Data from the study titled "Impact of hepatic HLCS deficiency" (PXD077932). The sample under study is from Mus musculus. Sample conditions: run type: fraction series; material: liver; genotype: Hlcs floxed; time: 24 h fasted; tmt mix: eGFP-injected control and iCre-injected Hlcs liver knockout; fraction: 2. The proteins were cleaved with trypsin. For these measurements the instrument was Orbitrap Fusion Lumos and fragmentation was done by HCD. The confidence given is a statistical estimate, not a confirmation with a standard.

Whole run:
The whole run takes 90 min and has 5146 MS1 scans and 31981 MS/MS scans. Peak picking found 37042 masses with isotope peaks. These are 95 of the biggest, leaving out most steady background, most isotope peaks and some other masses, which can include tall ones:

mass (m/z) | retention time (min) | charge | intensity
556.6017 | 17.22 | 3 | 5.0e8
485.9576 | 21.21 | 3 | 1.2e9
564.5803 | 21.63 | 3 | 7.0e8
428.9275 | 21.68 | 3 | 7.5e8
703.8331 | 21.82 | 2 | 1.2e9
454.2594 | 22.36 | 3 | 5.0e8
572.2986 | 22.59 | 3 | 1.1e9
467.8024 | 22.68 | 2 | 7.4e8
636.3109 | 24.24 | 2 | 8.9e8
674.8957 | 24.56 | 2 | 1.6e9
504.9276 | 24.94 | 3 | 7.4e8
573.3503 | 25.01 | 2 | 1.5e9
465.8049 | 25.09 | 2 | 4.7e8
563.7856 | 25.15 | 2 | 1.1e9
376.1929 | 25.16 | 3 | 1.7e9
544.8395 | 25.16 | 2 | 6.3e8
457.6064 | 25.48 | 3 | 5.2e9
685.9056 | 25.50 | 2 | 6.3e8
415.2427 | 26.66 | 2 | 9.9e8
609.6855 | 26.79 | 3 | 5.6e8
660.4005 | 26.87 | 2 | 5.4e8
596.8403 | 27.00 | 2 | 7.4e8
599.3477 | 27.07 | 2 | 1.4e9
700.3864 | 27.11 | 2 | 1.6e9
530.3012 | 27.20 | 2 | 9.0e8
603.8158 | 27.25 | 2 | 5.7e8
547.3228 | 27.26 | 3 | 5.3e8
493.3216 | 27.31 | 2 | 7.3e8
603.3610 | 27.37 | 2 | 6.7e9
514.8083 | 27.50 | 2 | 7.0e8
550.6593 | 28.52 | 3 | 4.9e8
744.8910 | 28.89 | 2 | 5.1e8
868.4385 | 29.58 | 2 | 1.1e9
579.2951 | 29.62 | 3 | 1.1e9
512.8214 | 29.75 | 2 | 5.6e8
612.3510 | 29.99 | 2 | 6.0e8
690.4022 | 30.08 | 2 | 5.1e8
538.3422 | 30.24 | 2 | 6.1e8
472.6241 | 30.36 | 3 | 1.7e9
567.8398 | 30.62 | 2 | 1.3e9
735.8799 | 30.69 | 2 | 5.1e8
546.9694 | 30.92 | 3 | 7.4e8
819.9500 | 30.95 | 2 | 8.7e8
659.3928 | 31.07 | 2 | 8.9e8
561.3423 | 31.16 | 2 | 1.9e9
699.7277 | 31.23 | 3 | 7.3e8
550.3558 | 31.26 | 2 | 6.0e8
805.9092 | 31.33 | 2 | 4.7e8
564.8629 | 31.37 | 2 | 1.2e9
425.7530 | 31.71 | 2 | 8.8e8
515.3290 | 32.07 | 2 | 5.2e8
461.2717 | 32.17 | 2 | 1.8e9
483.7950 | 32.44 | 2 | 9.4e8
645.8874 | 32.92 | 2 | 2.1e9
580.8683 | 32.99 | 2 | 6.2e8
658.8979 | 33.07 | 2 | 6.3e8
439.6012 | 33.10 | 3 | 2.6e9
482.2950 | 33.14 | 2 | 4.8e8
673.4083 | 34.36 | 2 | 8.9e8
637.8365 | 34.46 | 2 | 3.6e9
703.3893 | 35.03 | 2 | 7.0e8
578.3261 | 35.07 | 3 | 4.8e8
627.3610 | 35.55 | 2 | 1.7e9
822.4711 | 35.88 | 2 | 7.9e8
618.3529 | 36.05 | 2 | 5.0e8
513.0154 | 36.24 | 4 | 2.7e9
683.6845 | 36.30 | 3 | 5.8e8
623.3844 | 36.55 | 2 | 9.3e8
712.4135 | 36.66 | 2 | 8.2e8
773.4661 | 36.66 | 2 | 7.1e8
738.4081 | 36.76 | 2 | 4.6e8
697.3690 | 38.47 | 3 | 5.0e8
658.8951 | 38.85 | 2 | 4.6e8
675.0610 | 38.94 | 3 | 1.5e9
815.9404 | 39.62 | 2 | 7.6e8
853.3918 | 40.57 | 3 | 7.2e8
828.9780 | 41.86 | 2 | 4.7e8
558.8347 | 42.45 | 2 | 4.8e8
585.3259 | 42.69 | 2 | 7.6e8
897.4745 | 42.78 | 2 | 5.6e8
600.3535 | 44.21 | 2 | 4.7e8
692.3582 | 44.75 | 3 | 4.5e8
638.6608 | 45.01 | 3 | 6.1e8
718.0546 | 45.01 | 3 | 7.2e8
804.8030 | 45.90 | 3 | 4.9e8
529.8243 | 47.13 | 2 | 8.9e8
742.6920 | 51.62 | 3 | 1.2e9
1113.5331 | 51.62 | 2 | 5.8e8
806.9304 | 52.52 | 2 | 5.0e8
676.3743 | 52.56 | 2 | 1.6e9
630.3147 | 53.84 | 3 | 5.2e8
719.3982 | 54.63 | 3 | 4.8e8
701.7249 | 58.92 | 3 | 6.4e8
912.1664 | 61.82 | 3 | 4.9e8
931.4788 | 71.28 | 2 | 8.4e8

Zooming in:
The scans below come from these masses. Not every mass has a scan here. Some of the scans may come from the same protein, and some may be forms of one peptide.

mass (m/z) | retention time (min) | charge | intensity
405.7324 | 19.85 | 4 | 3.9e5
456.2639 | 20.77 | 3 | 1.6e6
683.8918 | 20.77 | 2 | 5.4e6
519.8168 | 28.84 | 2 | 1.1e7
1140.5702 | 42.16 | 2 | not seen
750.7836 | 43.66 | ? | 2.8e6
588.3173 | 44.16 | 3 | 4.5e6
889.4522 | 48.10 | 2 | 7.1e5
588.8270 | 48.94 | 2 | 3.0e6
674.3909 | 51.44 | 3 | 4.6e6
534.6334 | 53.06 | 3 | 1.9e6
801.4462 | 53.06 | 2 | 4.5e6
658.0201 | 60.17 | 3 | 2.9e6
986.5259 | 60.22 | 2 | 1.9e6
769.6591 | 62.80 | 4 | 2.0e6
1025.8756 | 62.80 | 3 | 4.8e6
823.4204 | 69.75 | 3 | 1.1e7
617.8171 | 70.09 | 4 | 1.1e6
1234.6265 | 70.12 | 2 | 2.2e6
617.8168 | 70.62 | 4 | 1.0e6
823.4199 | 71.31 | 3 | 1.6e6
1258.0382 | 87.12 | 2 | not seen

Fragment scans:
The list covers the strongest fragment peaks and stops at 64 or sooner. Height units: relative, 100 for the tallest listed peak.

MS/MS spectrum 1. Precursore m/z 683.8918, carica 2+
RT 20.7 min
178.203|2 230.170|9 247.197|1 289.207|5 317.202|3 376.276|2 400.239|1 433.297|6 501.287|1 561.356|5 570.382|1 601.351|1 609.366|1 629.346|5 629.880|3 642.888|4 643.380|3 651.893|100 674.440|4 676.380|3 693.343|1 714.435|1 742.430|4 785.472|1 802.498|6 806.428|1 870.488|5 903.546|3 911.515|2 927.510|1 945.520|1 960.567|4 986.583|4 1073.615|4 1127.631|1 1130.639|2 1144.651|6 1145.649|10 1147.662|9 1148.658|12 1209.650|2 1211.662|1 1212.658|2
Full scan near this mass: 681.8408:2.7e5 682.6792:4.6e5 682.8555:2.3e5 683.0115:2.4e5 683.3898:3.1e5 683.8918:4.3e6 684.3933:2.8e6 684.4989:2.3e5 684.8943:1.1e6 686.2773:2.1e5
Ion assignments:
| m/z | ion |
|---|---|
| 230.17 | whole tag |
| 289.21 | a1 |
| 317.20 | b1 |
| 376.28 | y1 |
| 400.24 | b2-CH4SO |
| 433.30 | y2 |
| 501.29 | b3-CH4SO |
| 561.36 | y3 |
| 629.35 | b4-CH4SO |
| 651.89 | prec-CH4SO 2+ |
| 674.44 | y4 |
| 693.34 | b4 |
| 742.43 | b5-CH4SO |
| 785.47 | y5-NH3 |
| 802.50 | y5 |
| 806.43 | b5 |
| 870.49 | b6-CH4SO |
| 903.55 | y6 |
| 927.51 | b7-CH4SO |
| 986.58 | y7-CH4SO |
ID: (tmt)-SM(ox)TQLQGK(tmt), probability 0.99
Protein: Hydroxyproline dehydrogenase (Prodh2, Q8VCZ9)

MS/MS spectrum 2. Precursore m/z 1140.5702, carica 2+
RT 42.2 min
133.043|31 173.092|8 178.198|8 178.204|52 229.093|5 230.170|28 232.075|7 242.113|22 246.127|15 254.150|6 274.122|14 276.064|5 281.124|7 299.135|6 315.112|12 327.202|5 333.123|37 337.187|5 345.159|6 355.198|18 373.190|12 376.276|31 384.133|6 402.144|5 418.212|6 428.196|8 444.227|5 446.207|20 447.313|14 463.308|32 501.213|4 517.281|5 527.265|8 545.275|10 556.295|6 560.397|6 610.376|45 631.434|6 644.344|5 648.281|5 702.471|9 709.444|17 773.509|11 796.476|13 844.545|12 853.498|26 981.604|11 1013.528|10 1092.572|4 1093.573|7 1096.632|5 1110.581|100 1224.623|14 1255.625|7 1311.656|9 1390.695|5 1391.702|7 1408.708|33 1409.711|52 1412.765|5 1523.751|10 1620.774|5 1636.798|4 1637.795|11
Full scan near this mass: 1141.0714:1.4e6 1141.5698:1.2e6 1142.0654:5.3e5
Ion assignments:
| m/z | ion |
|---|---|
| 133.04 | immonium C(cam) |
| 173.09 | b2 |
| 229.09 | int NN |
| 230.17 | whole tag |
| 232.08 | int AC(cam) |
| 246.13 | int C(cam)L-CO |
| 274.12 | int C(cam)L |
| 281.12 | int NPS-H2O |
| 299.14 | int NPS |
| 315.11 | b3-H2O |
| 333.12 | b3 |
| 345.16 | int AC(cam)L |
| 373.19 | int C(cam)LV |
| 376.28 | y1 |
| 402.14 | int PC(cam)GS |
| 418.21 | a4 |
| 428.20 | b4-H2O |
| 444.23 | int AC(cam)LV |
| 446.21 | b4 |
| 463.31 | y2 |
| 501.21 | int PC(cam)GSV |
| 517.28 | a5 |
| 527.27 | b5-H2O |
| 545.28 | b5 |
| 610.38 | y3 |
| 644.34 | b6 |
| 648.28 | int PC(cam)GSVF |
| 709.44 | y4 |
| 796.48 | y5 |
| 853.50 | y6 |
| 1013.53 | y7 |
| 1092.57 | y8-H2O |
| 1110.58 | y8 |
| 1224.62 | y9 |
| 1311.66 | y10 |
| 1390.70 | y11-H2O |
| 1391.70 | y11-H2O 13C |
| 1408.71 | y11 |
| 1409.71 | y11 13C |
| 1636.80 | y13 |
ID: TAC(cam)LVVNNPSNPC(cam)GSVFSK(tmt), probability 0.99
Protein: Tyrosine aminotransferase (Tat, Q8QZR1)

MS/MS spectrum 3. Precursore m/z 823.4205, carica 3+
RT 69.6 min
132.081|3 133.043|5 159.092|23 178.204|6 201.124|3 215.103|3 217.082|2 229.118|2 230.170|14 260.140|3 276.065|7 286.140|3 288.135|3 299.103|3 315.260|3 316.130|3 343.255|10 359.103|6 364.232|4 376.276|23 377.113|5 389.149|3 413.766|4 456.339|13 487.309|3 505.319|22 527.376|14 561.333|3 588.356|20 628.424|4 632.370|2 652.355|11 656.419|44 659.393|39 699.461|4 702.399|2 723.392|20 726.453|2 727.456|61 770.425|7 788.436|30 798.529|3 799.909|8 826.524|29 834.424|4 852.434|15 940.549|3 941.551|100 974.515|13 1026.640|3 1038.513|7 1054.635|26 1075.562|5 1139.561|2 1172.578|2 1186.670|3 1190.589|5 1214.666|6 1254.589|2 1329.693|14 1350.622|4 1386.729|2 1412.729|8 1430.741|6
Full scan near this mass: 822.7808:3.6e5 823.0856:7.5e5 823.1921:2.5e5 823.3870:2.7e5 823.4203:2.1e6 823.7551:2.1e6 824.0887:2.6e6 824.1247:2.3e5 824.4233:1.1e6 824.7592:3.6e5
Ion assignments:
| m/z | ion |
|---|---|
| 133.04 | immonium C(cam) |
| 159.09 | immonium W |
| 201.12 | int DL-CO |
| 215.10 | int VD |
| 217.08 | int DT |
| 229.12 | int DL |
| 230.17 | whole tag |
| 260.14 | int TW-CO |
| 276.07 | int C(cam)D |
| 286.14 | int AVD |
| 288.14 | int TW |
| 315.26 | a1 |
| 316.13 | int WE |
| 343.26 | b1 |
| 359.10 | int C(cam)DT-H2O |
| 376.28 | y1 |
| 377.11 | int C(cam)DT |
| 389.15 | int DLC(cam) |
| 456.34 | b2 |
| 487.31 | y2-H2O |
| 505.32 | y2 |
| 527.38 | b3 |
| 588.36 | y3-CH4SO |
| 628.42 | a4 |
| 652.36 | y3 |
| 656.42 | b4 |
| 659.39 | y4-CH4SO |
| 699.46 | a5 |
| 723.39 | y4 |
| 727.46 | b5 |
| 788.44 | y5-CH4SO |
| 798.53 | a6 |
| 826.52 | b6 |
| 834.42 | y5-H2O |
| 852.43 | y5 |
| 941.55 | b7 |
| 974.52 | y6-CH4SO |
| 1026.64 | a8 |
| 1038.51 | y6 |
| 1054.64 | b8 |
| 1075.56 | y7-CH4SO |
| 1139.56 | y7 |
| 1186.67 | a9 |
| 1190.59 | y8-CH4SO |
| 1214.67 | b9 |
| 1254.59 | y8 |
| 1329.69 | b10 |
| 1350.62 | y9-CH4SO |
| 1412.73 | b11-H2O |
| 1430.74 | b11 |
ID: (tmt)-LLAEAVDLC(cam)DTWEAM(ox)EK(tmt), probability 0.99
Protein: 3-alpha-hydroxysteroid dehydrogenase type 1 (Akr1c14, Q91WT7)

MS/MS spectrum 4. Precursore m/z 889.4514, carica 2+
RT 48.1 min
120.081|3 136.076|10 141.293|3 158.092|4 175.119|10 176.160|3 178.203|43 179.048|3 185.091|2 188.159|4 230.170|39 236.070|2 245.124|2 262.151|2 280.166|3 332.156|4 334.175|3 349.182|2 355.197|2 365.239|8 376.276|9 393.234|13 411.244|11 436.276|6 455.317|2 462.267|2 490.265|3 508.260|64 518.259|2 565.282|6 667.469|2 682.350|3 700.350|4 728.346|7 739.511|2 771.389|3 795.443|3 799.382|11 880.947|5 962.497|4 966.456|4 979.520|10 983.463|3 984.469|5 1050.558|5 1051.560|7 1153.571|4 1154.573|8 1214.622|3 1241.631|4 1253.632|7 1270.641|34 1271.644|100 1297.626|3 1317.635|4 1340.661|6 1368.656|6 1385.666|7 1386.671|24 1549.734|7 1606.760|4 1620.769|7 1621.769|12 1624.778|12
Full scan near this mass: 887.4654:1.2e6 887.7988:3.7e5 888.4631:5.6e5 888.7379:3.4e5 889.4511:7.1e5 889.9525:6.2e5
Ion assignments:
| m/z | ion |
|---|---|
| 136.08 | immonium Y |
| 158.09 | y1-NH3 |
| 175.12 | y1 |
| 185.09 | int PS |
| 230.17 | whole tag |
| 245.12 | y2-NH3 |
| 262.15 | y2 |
| 332.16 | y3-NH3 |
| 334.18 | int IGY |
| 349.18 | y3 |
| 355.20 | int PSIG |
| 365.24 | a1 |
| 393.23 | b1 |
| 462.27 | y4 |
| 490.27 | y9 2+ |
| 508.26 | b2 |
| 518.26 | int PSIGY |
| 565.28 | b3 |
| 682.35 | y6 |
| 700.35 | a4 |
| 728.35 | b4 |
| 771.39 | a5 |
| 795.44 | y7 |
| 799.38 | b5 |
| 962.50 | y9-NH3 |
| 979.52 | y9 |
| 983.46 | b7 |
| 1050.56 | y10 |
| 1153.57 | b9 |
| 1270.64 | y12 |
| 1385.67 | y13 |
ID: (tmt)-YN(deam)GYAPSIGYLSSR, probability 0.99
Protein: Tyrosine aminotransferase (Tat, Q8QZR1)

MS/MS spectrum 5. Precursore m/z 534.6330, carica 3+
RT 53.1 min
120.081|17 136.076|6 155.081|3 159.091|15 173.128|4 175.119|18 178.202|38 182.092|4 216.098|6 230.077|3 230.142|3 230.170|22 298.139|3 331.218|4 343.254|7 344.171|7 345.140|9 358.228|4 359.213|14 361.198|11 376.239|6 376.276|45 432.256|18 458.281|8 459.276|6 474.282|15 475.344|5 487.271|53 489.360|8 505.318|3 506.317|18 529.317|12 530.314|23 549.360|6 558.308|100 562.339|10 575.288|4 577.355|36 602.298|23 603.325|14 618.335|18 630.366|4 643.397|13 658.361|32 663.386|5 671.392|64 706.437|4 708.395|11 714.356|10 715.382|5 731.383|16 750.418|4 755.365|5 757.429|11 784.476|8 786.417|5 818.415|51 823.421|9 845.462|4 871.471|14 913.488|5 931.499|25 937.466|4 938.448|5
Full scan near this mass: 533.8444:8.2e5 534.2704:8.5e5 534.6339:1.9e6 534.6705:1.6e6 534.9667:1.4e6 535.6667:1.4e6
Ion assignments:
| m/z | ion |
|---|---|
| 159.09 | immonium W |
| 175.12 | y1 |
| 216.10 | int SQ |
| 230.17 | whole tag |
| 331.22 | a1 |
| 344.17 | y2-NH3 |
| 345.14 | int SQE |
| 359.21 | b1 |
| 361.20 | y2 |
| 459.28 | a2 |
| 474.28 | y3 |
| 487.27 | b2 |
| 530.31 | a3 |
| 558.31 | b3 |
| 603.33 | y4 |
| 643.40 | a4 |
| 671.39 | b4 |
| 714.36 | y5-NH3 |
| 731.38 | y5 |
| 784.48 | b5 |
| 818.42 | y6 |
| 913.49 | y7-H2O |
| 931.50 | y7 |
ID: (tmt)-EQALLSQELWR, probability 0.99
Protein: Hydroxyproline dehydrogenase (Prodh2, Q8VCZ9)

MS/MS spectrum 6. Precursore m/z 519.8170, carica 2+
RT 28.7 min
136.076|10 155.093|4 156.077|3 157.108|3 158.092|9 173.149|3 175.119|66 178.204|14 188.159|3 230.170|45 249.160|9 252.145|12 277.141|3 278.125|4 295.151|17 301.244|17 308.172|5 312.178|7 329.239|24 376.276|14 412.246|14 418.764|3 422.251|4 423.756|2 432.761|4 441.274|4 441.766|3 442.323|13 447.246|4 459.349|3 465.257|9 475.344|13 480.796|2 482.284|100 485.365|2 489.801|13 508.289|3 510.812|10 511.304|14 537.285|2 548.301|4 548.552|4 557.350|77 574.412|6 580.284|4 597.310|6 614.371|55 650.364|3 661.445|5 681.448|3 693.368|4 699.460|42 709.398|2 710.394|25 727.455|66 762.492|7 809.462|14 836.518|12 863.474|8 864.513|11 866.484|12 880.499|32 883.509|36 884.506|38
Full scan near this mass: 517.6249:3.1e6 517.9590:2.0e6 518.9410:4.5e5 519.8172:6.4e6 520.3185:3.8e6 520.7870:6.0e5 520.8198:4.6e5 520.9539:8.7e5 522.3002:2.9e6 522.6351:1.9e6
Ion assignments:
| m/z | ion |
|---|---|
| 157.11 | y1-H2O |
| 158.09 | y1-NH3 |
| 175.12 | y1 |
| 230.17 | whole tag |
| 295.15 | y2-NH3 |
| 301.24 | a1 |
| 308.17 | int GLH |
| 312.18 | y2 |
| 329.24 | b1 |
| 423.76 | b6-H2O 2+ |
| 432.76 | b6 2+ |
| 442.32 | b2 |
| 465.26 | y4-NH3 |
| 482.28 | y4 |
| 510.81 | prec-H2O 2+ |
| 511.30 | prec-NH3 2+ |
| 557.35 | b3 |
| 580.28 | y5-NH3 |
| 597.31 | y5 |
| 614.37 | b4 |
| 693.37 | y6-NH3 |
| 699.46 | a5 |
| 710.39 | y6 |
| 727.46 | b5 |
| 836.52 | a6 |
| 864.51 | b6 |
ID: (tmt)-VLDGLHR, probability 0.99
Protein: 3-alpha-hydroxysteroid dehydrogenase type 1 (Akr1c14, Q91WT7)

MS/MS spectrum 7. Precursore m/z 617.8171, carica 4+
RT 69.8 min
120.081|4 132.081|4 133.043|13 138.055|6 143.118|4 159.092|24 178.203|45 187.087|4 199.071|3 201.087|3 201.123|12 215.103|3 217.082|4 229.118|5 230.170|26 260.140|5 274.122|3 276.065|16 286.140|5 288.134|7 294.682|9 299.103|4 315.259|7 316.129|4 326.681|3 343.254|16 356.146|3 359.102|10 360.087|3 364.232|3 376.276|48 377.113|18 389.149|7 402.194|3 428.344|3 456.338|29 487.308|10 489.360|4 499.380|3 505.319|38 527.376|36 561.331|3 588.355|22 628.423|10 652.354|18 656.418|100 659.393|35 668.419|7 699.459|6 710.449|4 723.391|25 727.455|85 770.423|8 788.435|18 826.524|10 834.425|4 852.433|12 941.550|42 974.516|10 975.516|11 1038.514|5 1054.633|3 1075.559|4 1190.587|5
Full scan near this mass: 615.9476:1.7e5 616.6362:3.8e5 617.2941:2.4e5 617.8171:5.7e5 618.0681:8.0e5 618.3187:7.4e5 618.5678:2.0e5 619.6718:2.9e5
Same neutral mass as scan 3, in a different charge state and at about the same time. Recurring here: that scan's b7, b8, y1, y2, y3, y4, y5 and y6.
Ion assignments:
| m/z | ion |
|---|---|
| 133.04 | immonium C(cam) |
| 159.09 | immonium W |
| 199.07 | int DT-H2O |
| 201.09 | int AE |
| 201.12 | int DL-CO |
| 215.10 | int VD |
| 217.08 | int DT |
| 229.12 | int DL |
| 230.17 | whole tag |
| 260.14 | int TW-CO |
| 274.12 | int LC(cam) |
| 276.07 | int C(cam)D |
| 286.14 | int AVD |
| 288.13 | int TW |
| 294.68 | y3-CH4SO 2+ |
| 315.26 | a1 |
| 316.13 | int WE |
| 326.68 | y3 2+ |
| 343.25 | b1 |
| 359.10 | int C(cam)DT-H2O |
| 376.28 | y1 |
| 377.11 | int C(cam)DT |
| 389.15 | int DLC(cam) |
| 428.34 | a2 |
| 456.34 | b2 |
| 487.31 | y2-H2O |
| 499.38 | a3 |
| 505.32 | y2 |
| 527.38 | b3 |
| 588.36 | y3-CH4SO |
| 628.42 | a4 |
| 652.35 | y3 |
| 656.42 | b4 |
| 659.39 | y4-CH4SO |
| 699.46 | a5 |
| 723.39 | y4 |
| 727.46 | b5 |
| 788.44 | y5-CH4SO |
| 826.52 | b6 |
| 834.43 | y5-H2O |
| 852.43 | y5 |
| 941.55 | b7 |
| 974.52 | y6-CH4SO |
| 975.52 | y6-CH4SO 13C |
| 1038.51 | y6 |
| 1054.63 | b8 |
| 1075.56 | y7-CH4SO |
| 1190.59 | y8-CH4SO |
ID: (tmt)-LLAEAVDLC(cam)DTWEAM(ox)EK(tmt), probability 0.99
Protein: 3-alpha-hydroxysteroid dehydrogenase type 1 (Akr1c14, Q91WT7)

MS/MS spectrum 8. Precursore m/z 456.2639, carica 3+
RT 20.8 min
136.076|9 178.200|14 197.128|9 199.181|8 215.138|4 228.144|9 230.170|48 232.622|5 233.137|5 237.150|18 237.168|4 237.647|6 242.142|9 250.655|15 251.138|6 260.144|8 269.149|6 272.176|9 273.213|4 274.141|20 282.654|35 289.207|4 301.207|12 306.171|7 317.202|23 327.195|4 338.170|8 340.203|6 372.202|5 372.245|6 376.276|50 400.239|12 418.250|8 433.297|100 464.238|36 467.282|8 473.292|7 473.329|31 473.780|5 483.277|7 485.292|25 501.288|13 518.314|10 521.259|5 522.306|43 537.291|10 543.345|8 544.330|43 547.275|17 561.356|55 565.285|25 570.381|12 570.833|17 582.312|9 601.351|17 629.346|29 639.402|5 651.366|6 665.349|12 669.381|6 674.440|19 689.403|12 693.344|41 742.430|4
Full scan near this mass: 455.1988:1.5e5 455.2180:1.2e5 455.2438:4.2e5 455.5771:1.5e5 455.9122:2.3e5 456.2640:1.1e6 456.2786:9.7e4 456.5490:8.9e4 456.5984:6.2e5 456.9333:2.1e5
Same neutral mass as scan 1, in a different charge state and at about the same time. Shared peaks include that scan's b1, b4, y1, y2, y3 and y4.
Ion assignments:
| m/z | ion |
|---|---|
| 230.17 | whole tag |
| 289.21 | a1 |
| 317.20 | b1 |
| 376.28 | y1 |
| 400.24 | b2-CH4SO |
| 433.30 | y2 |
| 464.24 | b2 |
| 501.29 | b3-CH4SO |
| 537.29 | a3 |
| 543.35 | y3-H2O |
| 544.33 | y3-NH3 |
| 547.28 | b3-H2O |
| 561.36 | y3 |
| 565.29 | b3 |
| 629.35 | b4-CH4SO |
| 665.35 | a4 |
| 674.44 | y4 |
| 693.34 | b4 |
| 742.43 | b5-CH4SO |
ID: (tmt)-SM(ox)TQLQGK(tmt), probability 0.99
Protein: Hydroxyproline dehydrogenase (Prodh2, Q8VCZ9)

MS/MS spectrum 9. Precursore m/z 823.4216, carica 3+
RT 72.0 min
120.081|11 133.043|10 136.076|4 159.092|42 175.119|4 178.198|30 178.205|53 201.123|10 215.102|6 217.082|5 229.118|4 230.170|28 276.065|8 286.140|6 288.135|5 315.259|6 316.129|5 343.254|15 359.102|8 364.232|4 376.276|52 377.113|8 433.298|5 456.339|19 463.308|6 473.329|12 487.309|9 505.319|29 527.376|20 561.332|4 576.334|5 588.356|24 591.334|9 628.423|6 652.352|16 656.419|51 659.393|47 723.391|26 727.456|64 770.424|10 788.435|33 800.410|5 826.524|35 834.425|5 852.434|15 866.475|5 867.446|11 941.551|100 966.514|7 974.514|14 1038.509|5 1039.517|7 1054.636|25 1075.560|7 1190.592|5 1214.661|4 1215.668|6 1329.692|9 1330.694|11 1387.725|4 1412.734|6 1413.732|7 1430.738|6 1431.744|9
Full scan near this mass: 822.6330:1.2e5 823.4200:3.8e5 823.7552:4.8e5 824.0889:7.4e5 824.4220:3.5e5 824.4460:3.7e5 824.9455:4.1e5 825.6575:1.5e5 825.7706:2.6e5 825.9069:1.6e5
Same precursor as scan 3, but 2 min later. Recurring here: scan 3's b10, b11, y1, y2, y3, y4, y5 and y6.
Ion assignments:
| m/z | ion |
|---|---|
| 133.04 | immonium C(cam) |
| 159.09 | immonium W |
| 201.12 | int DL-CO |
| 215.10 | int VD |
| 217.08 | int DT |
| 229.12 | int DL |
| 230.17 | whole tag |
| 276.07 | int C(cam)D |
| 286.14 | int AVD |
| 288.14 | int TW |
| 315.26 | a1 |
| 316.13 | int WE |
| 343.25 | b1 |
| 359.10 | int C(cam)DT-H2O |
| 376.28 | y1 |
| 377.11 | int C(cam)DT |
| 456.34 | b2 |
| 487.31 | y2-H2O |
| 505.32 | y2 |
| 527.38 | b3 |
| 588.36 | y3-CH4SO |
| 628.42 | a4 |
| 652.35 | y3 |
| 656.42 | b4 |
| 659.39 | y4-CH4SO |
| 723.39 | y4 |
| 727.46 | b5 |
| 788.44 | y5-CH4SO |
| 826.52 | b6 |
| 834.43 | y5-H2O |
| 852.43 | y5 |
| 941.55 | b7 |
| 974.51 | y6-CH4SO |
| 1038.51 | y6 |
| 1054.64 | b8 |
| 1075.56 | y7-CH4SO |
| 1190.59 | y8-CH4SO |
| 1214.66 | b9 |
| 1215.67 | b9 13C |
| 1329.69 | b10 |
| 1330.69 | b10 13C |
| 1412.73 | b11-H2O |
| 1413.73 | b11-H2O 13C |
| 1430.74 | b11 |
| 1431.74 | b11 13C |
ID: (tmt)-LLAEAVDLC(cam)DTWEAM(ox)EK(tmt), probability 0.99
Protein: 3-alpha-hydroxysteroid dehydrogenase type 1 (Akr1c14, Q91WT7)

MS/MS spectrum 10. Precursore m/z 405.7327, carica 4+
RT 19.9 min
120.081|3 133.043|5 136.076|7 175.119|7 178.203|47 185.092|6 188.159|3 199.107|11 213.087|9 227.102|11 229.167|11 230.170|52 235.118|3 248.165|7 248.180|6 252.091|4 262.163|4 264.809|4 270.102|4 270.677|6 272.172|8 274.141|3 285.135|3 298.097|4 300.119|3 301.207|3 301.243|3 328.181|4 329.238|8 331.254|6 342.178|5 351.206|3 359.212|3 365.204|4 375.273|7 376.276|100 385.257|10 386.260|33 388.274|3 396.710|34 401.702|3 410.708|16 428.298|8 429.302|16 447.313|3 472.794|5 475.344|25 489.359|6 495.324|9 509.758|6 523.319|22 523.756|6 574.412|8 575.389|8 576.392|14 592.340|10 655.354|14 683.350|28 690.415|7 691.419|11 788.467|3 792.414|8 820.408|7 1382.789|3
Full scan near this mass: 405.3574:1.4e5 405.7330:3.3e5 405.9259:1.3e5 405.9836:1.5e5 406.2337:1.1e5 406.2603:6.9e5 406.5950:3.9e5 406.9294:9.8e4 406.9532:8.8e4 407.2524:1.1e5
Ion assignments:
| m/z | ion |
|---|---|
| 133.04 | immonium C(cam) |
| 230.17 | whole tag |
| 262.16 | b3 2+ |
| 274.14 | b5 3+ |
| 301.24 | a1 |
| 329.24 | b1 |
| 342.18 | b4 2+ |
| 376.28 | y1 |
| 386.26 | b2 |
| 401.70 | b5-H2O 2+ |
| 410.71 | b5 2+ |
| 475.34 | y2 |
| 495.32 | a3 |
| 523.32 | b3 |
| 523.76 | b7 2+ |
| 574.41 | y3 |
| 655.35 | a4 |
| 683.35 | b4 |
| 792.41 | a5 |
| 820.41 | b5 |
ID: (tmt)-VGHC(cam)HPEVVK(tmt), probability 0.99
Protein: Ethanolamine-phosphate phospho-lyase (Etnppl, Q8BWU8)

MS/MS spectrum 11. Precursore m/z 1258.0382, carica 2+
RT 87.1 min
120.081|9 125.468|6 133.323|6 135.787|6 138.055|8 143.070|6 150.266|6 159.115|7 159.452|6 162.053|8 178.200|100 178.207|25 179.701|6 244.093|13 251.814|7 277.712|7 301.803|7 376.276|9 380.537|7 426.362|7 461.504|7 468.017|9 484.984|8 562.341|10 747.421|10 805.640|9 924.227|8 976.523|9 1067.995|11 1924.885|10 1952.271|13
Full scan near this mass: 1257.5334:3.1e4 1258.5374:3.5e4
Ion assignments: none
ID: unassigned

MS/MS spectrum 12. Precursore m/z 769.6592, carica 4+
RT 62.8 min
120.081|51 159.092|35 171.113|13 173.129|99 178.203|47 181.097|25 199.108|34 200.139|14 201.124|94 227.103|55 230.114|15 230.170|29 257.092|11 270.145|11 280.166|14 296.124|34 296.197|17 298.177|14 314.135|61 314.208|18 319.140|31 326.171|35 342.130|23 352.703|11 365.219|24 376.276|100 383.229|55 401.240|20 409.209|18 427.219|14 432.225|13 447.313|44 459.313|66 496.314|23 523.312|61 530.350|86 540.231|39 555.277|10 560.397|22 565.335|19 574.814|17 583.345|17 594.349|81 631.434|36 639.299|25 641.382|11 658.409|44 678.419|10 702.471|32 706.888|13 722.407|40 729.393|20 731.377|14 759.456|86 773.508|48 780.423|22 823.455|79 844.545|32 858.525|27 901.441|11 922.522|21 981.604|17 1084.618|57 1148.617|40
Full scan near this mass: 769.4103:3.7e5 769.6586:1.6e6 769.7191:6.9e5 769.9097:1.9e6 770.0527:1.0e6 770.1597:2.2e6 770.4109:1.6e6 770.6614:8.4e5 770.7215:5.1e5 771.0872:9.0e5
Ion assignments:
| m/z | ion |
|---|---|
| 120.08 | immonium F |
| 173.13 | a2 |
| 201.12 | b2 |
| 230.17 | whole tag |
| 280.17 | int PTV-H2O |
| 296.12 | int DPT-H2O |
| 296.20 | b3-H2O |
| 298.18 | int PTV |
| 314.14 | int DPT |
| 314.21 | b3 |
| 319.14 | int FGN |
| 326.17 | int PEV |
| 342.13 | int DPE |
| 376.28 | y1 |
| 383.23 | b4-H2O |
| 401.24 | b4 |
| 427.22 | int LPTD |
| 432.23 | int FGNL |
| 459.31 | y2-CH4SO |
| 496.31 | b5-H2O |
| 523.31 | y2 |
| 530.35 | y3-CH4SO |
| 540.23 | int PTDPE |
| 555.28 | int PEVTQ |
| 574.81 | y8 2+ |
| 583.35 | b6-H2O |
| 594.35 | y3 |
| 639.30 | int PTDPEV |
| 658.41 | y4-CH4SO |
| 722.41 | y4 |
| 731.38 | y11 2+ |
| 759.46 | y5-CH4SO |
| 823.46 | y5 |
| 858.53 | y6-CH4SO |
| 922.52 | y6 |
| 1084.62 | y8-CH4SO |
| 1148.62 | y8 |
ID: TVISLSIGDPTVFGNLPTDPEVTQAM(ox)K(tmt), probability 0.90
Protein: Tyrosine aminotransferase (Tat, Q8QZR1)

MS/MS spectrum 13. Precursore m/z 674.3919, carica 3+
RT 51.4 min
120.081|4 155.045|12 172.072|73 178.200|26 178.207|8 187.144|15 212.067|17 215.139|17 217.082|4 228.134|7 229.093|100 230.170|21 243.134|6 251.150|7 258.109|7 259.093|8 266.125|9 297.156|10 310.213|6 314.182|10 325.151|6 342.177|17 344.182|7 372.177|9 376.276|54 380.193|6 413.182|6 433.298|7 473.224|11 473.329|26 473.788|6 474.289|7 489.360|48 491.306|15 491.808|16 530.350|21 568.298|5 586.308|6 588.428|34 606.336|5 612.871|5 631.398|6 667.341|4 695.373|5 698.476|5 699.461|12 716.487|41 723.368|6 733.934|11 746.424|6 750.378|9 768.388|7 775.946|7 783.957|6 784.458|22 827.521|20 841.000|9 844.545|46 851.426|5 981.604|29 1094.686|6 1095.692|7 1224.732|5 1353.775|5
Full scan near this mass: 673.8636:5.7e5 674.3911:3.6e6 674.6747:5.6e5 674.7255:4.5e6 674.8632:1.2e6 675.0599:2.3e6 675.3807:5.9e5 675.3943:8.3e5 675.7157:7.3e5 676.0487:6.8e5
Ion assignments:
| m/z | ion |
|---|---|
| 155.05 | b2-NH3 |
| 172.07 | b2 |
| 187.14 | int IT-CO |
| 212.07 | b3-NH3 |
| 215.14 | int IT |
| 228.13 | int QV |
| 229.09 | b3 |
| 230.17 | whole tag |
| 243.13 | int LE |
| 251.15 | int LH |
| 259.09 | int EE |
| 266.13 | int HQ |
| 314.18 | a4 |
| 325.15 | b4-NH3 |
| 342.18 | b4 |
| 344.18 | int TLE |
| 372.18 | int LEE |
| 376.28 | y1 |
| 380.19 | int ELH |
| 473.22 | int TLEE |
| 489.36 | y2 |
| 491.31 | y6 2+ |
| 491.81 | y6 2+ 13C |
| 588.43 | y3 |
| 698.48 | y4-H2O |
| 699.46 | y4-NH3 |
| 716.49 | y4 |
| 783.96 | y11 2+ |
| 827.52 | y5-NH3 |
| 844.55 | y5 |
| 981.60 | y6 |
| 1094.69 | y7 |
| 1095.69 | y7 13C |
ID: NGGLITLEELHQQVLK(tmt), probability 0.99
Protein: Vacuolar-sorting protein SNF8 (Snf8, Q9CZ28)

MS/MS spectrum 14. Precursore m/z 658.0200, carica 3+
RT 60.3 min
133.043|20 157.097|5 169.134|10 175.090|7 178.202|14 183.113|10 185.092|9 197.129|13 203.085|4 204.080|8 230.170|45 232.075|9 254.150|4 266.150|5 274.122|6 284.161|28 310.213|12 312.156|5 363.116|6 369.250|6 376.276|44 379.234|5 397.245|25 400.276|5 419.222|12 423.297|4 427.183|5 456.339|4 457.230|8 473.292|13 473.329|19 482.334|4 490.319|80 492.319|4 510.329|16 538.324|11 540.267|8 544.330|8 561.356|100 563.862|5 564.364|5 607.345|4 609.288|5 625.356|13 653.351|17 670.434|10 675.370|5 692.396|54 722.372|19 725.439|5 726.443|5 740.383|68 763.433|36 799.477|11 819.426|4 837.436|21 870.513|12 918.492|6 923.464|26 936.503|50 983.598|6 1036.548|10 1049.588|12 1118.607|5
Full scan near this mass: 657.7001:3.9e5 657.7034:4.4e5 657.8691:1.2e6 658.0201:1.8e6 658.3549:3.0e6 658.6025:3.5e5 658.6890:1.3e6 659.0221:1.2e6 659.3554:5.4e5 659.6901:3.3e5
Ion assignments:
| m/z | ion |
|---|---|
| 133.04 | immonium C(cam) |
| 157.10 | a2 |
| 169.13 | int PV-CO |
| 175.09 | int AM-CO |
| 185.09 | b2 |
| 197.13 | int PV |
| 203.09 | int AM |
| 204.08 | int C(cam)A-CO |
| 230.17 | whole tag |
| 232.08 | int C(cam)A |
| 266.15 | b3-H2O |
| 274.12 | int LC(cam) |
| 284.16 | b3 |
| 310.21 | int PVL |
| 312.16 | int DPV |
| 363.12 | int C(cam)AM |
| 369.25 | a4 |
| 376.28 | y1 |
| 379.23 | b4-H2O |
| 397.25 | b4 |
| 423.30 | int PVLL |
| 427.18 | int DDPV |
| 457.23 | int LLDD |
| 473.29 | y2-NH3 |
| 482.33 | a5 |
| 490.32 | y2 |
| 492.32 | b5-H2O |
| 510.33 | b5 |
| 538.32 | int PVLLD |
| 544.33 | y3-NH3 |
| 561.36 | y3 |
| 607.35 | b6-H2O |
| 625.36 | b6 |
| 653.35 | int PVLLDD |
| 675.37 | y4-NH3 |
| 692.40 | y4 |
| 722.37 | b7-H2O |
| 740.38 | b7 |
| 763.43 | y5 |
| 819.43 | b8-H2O |
| 837.44 | b8 |
| 918.49 | b9-H2O |
| 923.46 | y6 |
| 936.50 | b9 |
| 1036.55 | y7 |
| 1049.59 | b10 |
ID: SPVLLDDPVLC(cam)AMANK(tmt), probability 0.99
Protein: 3-alpha-hydroxysteroid dehydrogenase type 1 (Akr1c14, Q91WT7)

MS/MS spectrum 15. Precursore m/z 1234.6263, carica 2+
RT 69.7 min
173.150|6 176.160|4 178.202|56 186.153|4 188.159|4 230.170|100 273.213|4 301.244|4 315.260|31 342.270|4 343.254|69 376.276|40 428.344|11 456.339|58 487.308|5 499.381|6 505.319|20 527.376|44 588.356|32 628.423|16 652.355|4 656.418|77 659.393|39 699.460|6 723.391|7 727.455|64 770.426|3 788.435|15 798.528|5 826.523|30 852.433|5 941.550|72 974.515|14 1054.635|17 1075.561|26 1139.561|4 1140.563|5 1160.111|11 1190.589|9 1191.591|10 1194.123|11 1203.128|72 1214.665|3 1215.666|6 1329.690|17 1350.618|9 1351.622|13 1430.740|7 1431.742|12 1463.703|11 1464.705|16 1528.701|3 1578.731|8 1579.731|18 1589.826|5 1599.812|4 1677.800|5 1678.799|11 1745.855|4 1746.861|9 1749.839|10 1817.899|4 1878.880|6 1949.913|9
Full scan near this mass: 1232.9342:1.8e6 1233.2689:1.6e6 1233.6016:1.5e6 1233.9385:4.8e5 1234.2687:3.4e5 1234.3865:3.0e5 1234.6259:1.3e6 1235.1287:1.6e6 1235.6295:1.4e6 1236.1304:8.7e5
Same neutral mass as scan 7, in a different charge state and at about the same time. Recurring here: scan 7's b6, b7, b8, y1, y2, y3, y4 and y5.
Ion assignments:
| m/z | ion |
|---|---|
| 230.17 | whole tag |
| 315.26 | a1 |
| 343.25 | b1 |
| 376.28 | y1 |
| 428.34 | a2 |
| 456.34 | b2 |
| 487.31 | y2-H2O |
| 499.38 | a3 |
| 505.32 | y2 |
| 527.38 | b3 |
| 588.36 | y3-CH4SO |
| 628.42 | a4 |
| 652.36 | y3 |
| 656.42 | b4 |
| 659.39 | y4-CH4SO |
| 699.46 | a5 |
| 723.39 | y4 |
| 727.46 | b5 |
| 788.44 | y5-CH4SO |
| 798.53 | a6 |
| 826.52 | b6 |
| 852.43 | y5 |
| 941.55 | b7 |
| 974.52 | y6-CH4SO |
| 1054.64 | b8 |
| 1075.56 | y7-CH4SO |
| 1139.56 | y7 |
| 1140.56 | y7 13C |
| 1190.59 | y8-CH4SO |
| 1191.59 | y8-CH4SO 13C |
| 1214.67 | b9 |
| 1329.69 | b10 |
| 1350.62 | y9-CH4SO |
| 1351.62 | y9-CH4SO 13C |
| 1430.74 | b11 |
| 1431.74 | b11 13C |
| 1463.70 | y10-CH4SO |
| 1464.71 | y10-CH4SO 13C |
| 1578.73 | y11-CH4SO |
| 1677.80 | y12-CH4SO |
| 1745.86 | b13 |
| 1746.86 | b13 13C |
ID: (tmt)-LLAEAVDLC(cam)DTWEAM(ox)EK(tmt), probability 0.99
Protein: 3-alpha-hydroxysteroid dehydrogenase type 1 (Akr1c14, Q91WT7)

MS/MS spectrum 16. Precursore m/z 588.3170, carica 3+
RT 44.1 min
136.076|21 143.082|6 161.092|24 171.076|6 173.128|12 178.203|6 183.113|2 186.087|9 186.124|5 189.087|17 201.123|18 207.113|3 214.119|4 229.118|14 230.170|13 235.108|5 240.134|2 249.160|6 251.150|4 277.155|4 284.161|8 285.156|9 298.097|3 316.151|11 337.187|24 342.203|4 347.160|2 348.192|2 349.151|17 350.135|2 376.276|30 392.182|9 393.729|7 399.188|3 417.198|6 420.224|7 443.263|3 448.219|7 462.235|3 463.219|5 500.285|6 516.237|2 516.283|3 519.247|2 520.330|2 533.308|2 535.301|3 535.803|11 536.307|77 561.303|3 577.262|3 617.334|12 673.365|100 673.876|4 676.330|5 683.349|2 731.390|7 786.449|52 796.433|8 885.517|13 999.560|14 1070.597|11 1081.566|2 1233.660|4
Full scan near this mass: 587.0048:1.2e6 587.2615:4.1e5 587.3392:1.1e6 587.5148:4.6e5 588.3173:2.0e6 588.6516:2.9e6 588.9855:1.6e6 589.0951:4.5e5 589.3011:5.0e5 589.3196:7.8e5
Ion assignments:
| m/z | ion |
|---|---|
| 136.08 | immonium Y |
| 161.09 | a2 |
| 171.08 | b2-H2O |
| 173.13 | int SL-CO |
| 183.11 | int SL-H2O |
| 186.09 | int AN |
| 186.12 | int NV-CO |
| 189.09 | b2 |
| 201.12 | int SL |
| 207.11 | int YA-CO |
| 214.12 | int NV |
| 229.12 | int LD |
| 230.17 | whole tag |
| 235.11 | int YA |
| 249.16 | int LY-CO |
| 251.15 | int IH |
| 277.16 | int LY |
| 284.16 | b3-H2O |
| 285.16 | int ANV |
| 298.10 | int HC(cam) |
| 316.15 | int SLD |
| 337.19 | y3 2+ |
| 342.20 | int LDL |
| 348.19 | int LYA |
| 349.15 | int YAN |
| 376.28 | y1 |
| 392.18 | int DLY |
| 393.73 | y4 2+ |
| 399.19 | b4-H2O |
| 417.20 | b4 |
| 443.26 | y5 2+ |
| 448.22 | int YANV |
| 462.24 | int LYAN |
| 463.22 | int DLYA |
| 500.29 | y6 2+ |
| 535.80 | y7 2+ |
| 536.31 | y2 |
| 617.33 | y8 2+ |
| 673.37 | y3 |
| 673.88 | y9 2+ |
| 731.39 | y10 2+ |
| 786.45 | y4 |
| 885.52 | y5 |
| 999.56 | y6 |
| 1070.60 | y7 |
| 1233.66 | y8 |
ID: TSLDLYANVIHC(cam)K(tmt), probability 0.99
Protein: Isocitrate dehydrogenase [NAD] subunit gamma 1, mitochondrial (Idh3g, P70404)

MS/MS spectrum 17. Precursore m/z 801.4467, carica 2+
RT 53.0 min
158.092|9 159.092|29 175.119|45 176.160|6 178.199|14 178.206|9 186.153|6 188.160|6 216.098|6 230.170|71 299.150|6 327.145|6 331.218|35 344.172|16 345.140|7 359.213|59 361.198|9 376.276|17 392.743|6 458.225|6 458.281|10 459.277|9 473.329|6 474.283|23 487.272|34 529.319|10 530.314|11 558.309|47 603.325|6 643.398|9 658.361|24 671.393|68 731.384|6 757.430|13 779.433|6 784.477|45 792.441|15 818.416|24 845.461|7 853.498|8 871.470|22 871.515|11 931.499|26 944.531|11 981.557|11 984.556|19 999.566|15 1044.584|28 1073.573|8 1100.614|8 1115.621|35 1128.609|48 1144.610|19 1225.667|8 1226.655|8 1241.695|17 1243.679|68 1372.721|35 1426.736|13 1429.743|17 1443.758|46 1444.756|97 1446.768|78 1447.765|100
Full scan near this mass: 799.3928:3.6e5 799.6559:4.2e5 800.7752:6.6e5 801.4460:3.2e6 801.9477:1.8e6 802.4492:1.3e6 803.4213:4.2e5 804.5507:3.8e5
Same neutral mass as scan 5, at another charge and at about the same time. Recurring here: that scan's b5, y1, y2, y3, y4, y5, y6 and y7.
Ion assignments:
| m/z | ion |
|---|---|
| 158.09 | y1-NH3 |
| 159.09 | immonium W |
| 175.12 | y1 |
| 216.10 | int SQ |
| 230.17 | whole tag |
| 331.22 | a1 |
| 344.17 | y2-NH3 |
| 345.14 | int SQE |
| 359.21 | b1 |
| 361.20 | y2 |
| 458.23 | int LSQE |
| 459.28 | a2 |
| 474.28 | y3 |
| 487.27 | b2 |
| 530.31 | a3 |
| 558.31 | b3 |
| 603.33 | y4 |
| 643.40 | a4 |
| 671.39 | b4 |
| 731.38 | y5 |
| 784.48 | b5 |
| 792.44 | prec-H2O 2+ |
| 818.42 | y6 |
| 853.50 | b6-H2O |
| 871.52 | b6 |
| 931.50 | y7 |
| 981.56 | b7-H2O |
| 999.57 | b7 |
| 1044.58 | y8 |
| 1100.61 | a8 |
| 1115.62 | y9 |
| 1128.61 | b8 |
| 1225.67 | y10-H2O |
| 1226.66 | y10-NH3 |
| 1241.70 | b9 |
| 1243.68 | y10 |
ID: (tmt)-EQALLSQELWR, probability 0.99
Protein: Hydroxyproline dehydrogenase (Prodh2, Q8VCZ9)

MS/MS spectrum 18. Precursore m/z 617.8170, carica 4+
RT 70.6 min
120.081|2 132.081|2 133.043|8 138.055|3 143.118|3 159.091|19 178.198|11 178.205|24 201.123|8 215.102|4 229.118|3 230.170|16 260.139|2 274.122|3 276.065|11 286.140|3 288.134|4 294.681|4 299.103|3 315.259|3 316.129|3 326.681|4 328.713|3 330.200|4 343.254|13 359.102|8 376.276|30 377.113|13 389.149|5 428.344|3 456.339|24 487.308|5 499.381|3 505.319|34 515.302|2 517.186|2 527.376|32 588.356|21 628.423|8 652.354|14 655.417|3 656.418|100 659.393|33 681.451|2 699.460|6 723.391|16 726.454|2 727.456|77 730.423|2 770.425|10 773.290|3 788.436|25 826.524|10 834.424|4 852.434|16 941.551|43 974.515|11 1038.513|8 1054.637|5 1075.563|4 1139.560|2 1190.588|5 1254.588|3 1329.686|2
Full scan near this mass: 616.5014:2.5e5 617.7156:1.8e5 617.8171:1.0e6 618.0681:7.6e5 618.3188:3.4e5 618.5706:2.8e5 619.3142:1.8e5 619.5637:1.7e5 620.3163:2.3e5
The same precursor as scan 7. Recurring here: that scan's b8, y1, y2, y3, y3 2+, y4, y5 and y6.
Ion assignments:
| m/z | ion |
|---|---|
| 133.04 | immonium C(cam) |
| 159.09 | immonium W |
| 201.12 | int DL-CO |
| 215.10 | int VD |
| 229.12 | int DL |
| 230.17 | whole tag |
| 260.14 | int TW-CO |
| 274.12 | int LC(cam) |
| 276.07 | int C(cam)D |
| 286.14 | int AVD |
| 288.13 | int TW |
| 294.68 | y3-CH4SO 2+ |
| 315.26 | a1 |
| 316.13 | int WE |
| 326.68 | y3 2+ |
| 343.25 | b1 |
| 359.10 | int C(cam)DT-H2O |
| 376.28 | y1 |
| 377.11 | int C(cam)DT |
| 389.15 | int DLC(cam) |
| 428.34 | a2 |
| 456.34 | b2 |
| 487.31 | y2-H2O |
| 499.38 | a3 |
| 505.32 | y2 |
| 527.38 | b3 |
| 588.36 | y3-CH4SO |
| 628.42 | a4 |
| 652.35 | y3 |
| 656.42 | b4 |
| 659.39 | y4-CH4SO |
| 699.46 | a5 |
| 723.39 | y4 |
| 727.46 | b5 |
| 788.44 | y5-CH4SO |
| 826.52 | b6 |
| 834.42 | y5-H2O |
| 852.43 | y5 |
| 941.55 | b7 |
| 974.52 | y6-CH4SO |
| 1038.51 | y6 |
| 1054.64 | b8 |
| 1075.56 | y7-CH4SO |
| 1139.56 | y7 |
| 1190.59 | y8-CH4SO |
| 1254.59 | y8 |
| 1329.69 | b10 |
ID: (tmt)-LLAEAVDLC(cam)DTWEAM(ox)EK(tmt), probability 0.99
Protein: 3-alpha-hydroxysteroid dehydrogenase type 1 (Akr1c14, Q91WT7)

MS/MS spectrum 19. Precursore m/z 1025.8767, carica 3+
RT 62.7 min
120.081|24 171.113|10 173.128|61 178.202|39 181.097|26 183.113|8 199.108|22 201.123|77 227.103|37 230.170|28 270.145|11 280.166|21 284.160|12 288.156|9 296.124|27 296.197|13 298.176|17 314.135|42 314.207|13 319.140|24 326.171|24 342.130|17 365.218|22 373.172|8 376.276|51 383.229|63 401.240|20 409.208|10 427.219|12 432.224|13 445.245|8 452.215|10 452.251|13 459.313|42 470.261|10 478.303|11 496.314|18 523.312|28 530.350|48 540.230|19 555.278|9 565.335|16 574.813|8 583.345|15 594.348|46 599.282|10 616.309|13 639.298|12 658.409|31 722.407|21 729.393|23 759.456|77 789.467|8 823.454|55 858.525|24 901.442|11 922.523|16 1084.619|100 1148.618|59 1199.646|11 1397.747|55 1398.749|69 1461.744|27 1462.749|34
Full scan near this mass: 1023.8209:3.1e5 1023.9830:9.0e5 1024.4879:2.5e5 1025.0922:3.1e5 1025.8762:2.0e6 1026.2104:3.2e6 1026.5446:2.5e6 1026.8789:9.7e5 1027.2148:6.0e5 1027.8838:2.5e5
The same neutral mass as scan 12, in a different charge state and at about the same time. The peaks in common include that scan's y1, y2, y3, y4, y5, y6, y8 and y8 2+.
Ion assignments:
| m/z | ion |
|---|---|
| 120.08 | immonium F |
| 173.13 | a2 |
| 183.11 | b2-H2O |
| 201.12 | b2 |
| 230.17 | whole tag |
| 270.15 | int SLS-H2O |
| 280.17 | int PTV-H2O |
| 288.16 | int SLS |
| 296.12 | int DPT-H2O |
| 296.20 | b3-H2O |
| 298.18 | int PTV |
| 314.14 | int DPT |
| 314.21 | b3 |
| 319.14 | int FGN |
| 326.17 | int PEV |
| 342.13 | int DPE |
| 373.17 | int SIGD |
| 376.28 | y1 |
| 383.23 | b4-H2O |
| 401.24 | b4 |
| 427.22 | int LPTD |
| 432.22 | int FGNL |
| 445.25 | int PTVF |
| 459.31 | y2-CH4SO |
| 496.31 | b5-H2O |
| 523.31 | y2 |
| 530.35 | y3-CH4SO |
| 540.23 | int PTDPE |
| 555.28 | int PEVTQ |
| 574.81 | y8 2+ |
| 583.35 | b6-H2O |
| 594.35 | y3 |
| 616.31 | int PTVFGN |
| 639.30 | int PTDPEV |
| 658.41 | y4-CH4SO |
| 722.41 | y4 |
| 759.46 | y5-CH4SO |
| 823.45 | y5 |
| 858.53 | y6-CH4SO |
| 922.52 | y6 |
| 1084.62 | y8-CH4SO |
| 1148.62 | y8 |
| 1199.65 | y9-CH4SO |
| 1397.75 | y11-CH4SO |
| 1398.75 | y11-CH4SO 13C |
| 1461.74 | y11 |
| 1462.75 | y11 13C |
ID: TVISLSIGDPTVFGNLPTDPEVTQAM(ox)K(tmt), probability 0.90
Protein: Tyrosine aminotransferase (Tat, Q8QZR1)

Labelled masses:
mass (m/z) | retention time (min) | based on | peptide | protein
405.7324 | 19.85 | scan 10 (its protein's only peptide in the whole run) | (tmt)-VGHC(cam)HPEVVK(tmt) | Etnppl (rests on one peptide)
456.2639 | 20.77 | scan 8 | (tmt)-SM(ox)TQLQGK(tmt) | Prodh2
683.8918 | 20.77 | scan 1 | (tmt)-SM(ox)TQLQGK(tmt) | Prodh2
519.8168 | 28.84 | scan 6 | (tmt)-VLDGLHR | Akr1c14
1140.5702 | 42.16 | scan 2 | TAC(cam)LVVNNPSNPC(cam)GSVFSK(tmt) | Tat
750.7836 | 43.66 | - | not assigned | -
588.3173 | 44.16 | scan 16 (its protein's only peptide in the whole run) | TSLDLYANVIHC(cam)K(tmt) | Idh3g (rests on one peptide)
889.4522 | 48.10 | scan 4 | (tmt)-YN(deam)GYAPSIGYLSSR | Tat
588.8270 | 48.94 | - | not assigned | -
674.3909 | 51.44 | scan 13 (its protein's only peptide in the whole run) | NGGLITLEELHQQVLK(tmt) | Snf8 (rests on one peptide)
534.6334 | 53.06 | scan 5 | (tmt)-EQALLSQELWR | Prodh2
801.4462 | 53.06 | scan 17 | (tmt)-EQALLSQELWR | Prodh2
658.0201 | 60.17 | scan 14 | SPVLLDDPVLC(cam)AMANK(tmt) | Akr1c14
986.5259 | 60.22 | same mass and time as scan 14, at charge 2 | SPVLLDDPVLC(cam)AMANK(tmt) | Akr1c14
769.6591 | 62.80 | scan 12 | TVISLSIGDPTVFGNLPTDPEVTQAM(ox)K(tmt) | Tat
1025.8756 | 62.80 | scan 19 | TVISLSIGDPTVFGNLPTDPEVTQAM(ox)K(tmt) | Tat
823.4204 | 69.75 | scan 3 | (tmt)-LLAEAVDLC(cam)DTWEAM(ox)EK(tmt) | Akr1c14
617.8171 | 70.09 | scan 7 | (tmt)-LLAEAVDLC(cam)DTWEAM(ox)EK(tmt) | Akr1c14
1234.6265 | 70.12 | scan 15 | (tmt)-LLAEAVDLC(cam)DTWEAM(ox)EK(tmt) | Akr1c14
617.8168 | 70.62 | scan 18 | (tmt)-LLAEAVDLC(cam)DTWEAM(ox)EK(tmt) | Akr1c14
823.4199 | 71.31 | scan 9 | (tmt)-LLAEAVDLC(cam)DTWEAM(ox)EK(tmt) | Akr1c14
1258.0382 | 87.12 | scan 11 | not assigned | -

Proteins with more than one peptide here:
- Scans 1, 5, 8 and 17: 2 peptides of Hydroxyproline dehydrogenase (Prodh2, Q8VCZ9). These scans cover residues 313-320 and 439-449 of its 456 residues.
- Scans 2, 4, 12 and 19: 3 peptides of Tyrosine aminotransferase (Tat, Q8QZR1). These scans cover residues 72-98, 106-119 and 209-227 of its 454 residues.
- Scans 3, 6, 7, 9, 14, 15 and 18: 3 peptides of 3-alpha-hydroxysteroid dehydrogenase type 1 (Akr1c14, Q91WT7). These scans cover residues 137-153, 232-247 and 295-301 of its 323 residues.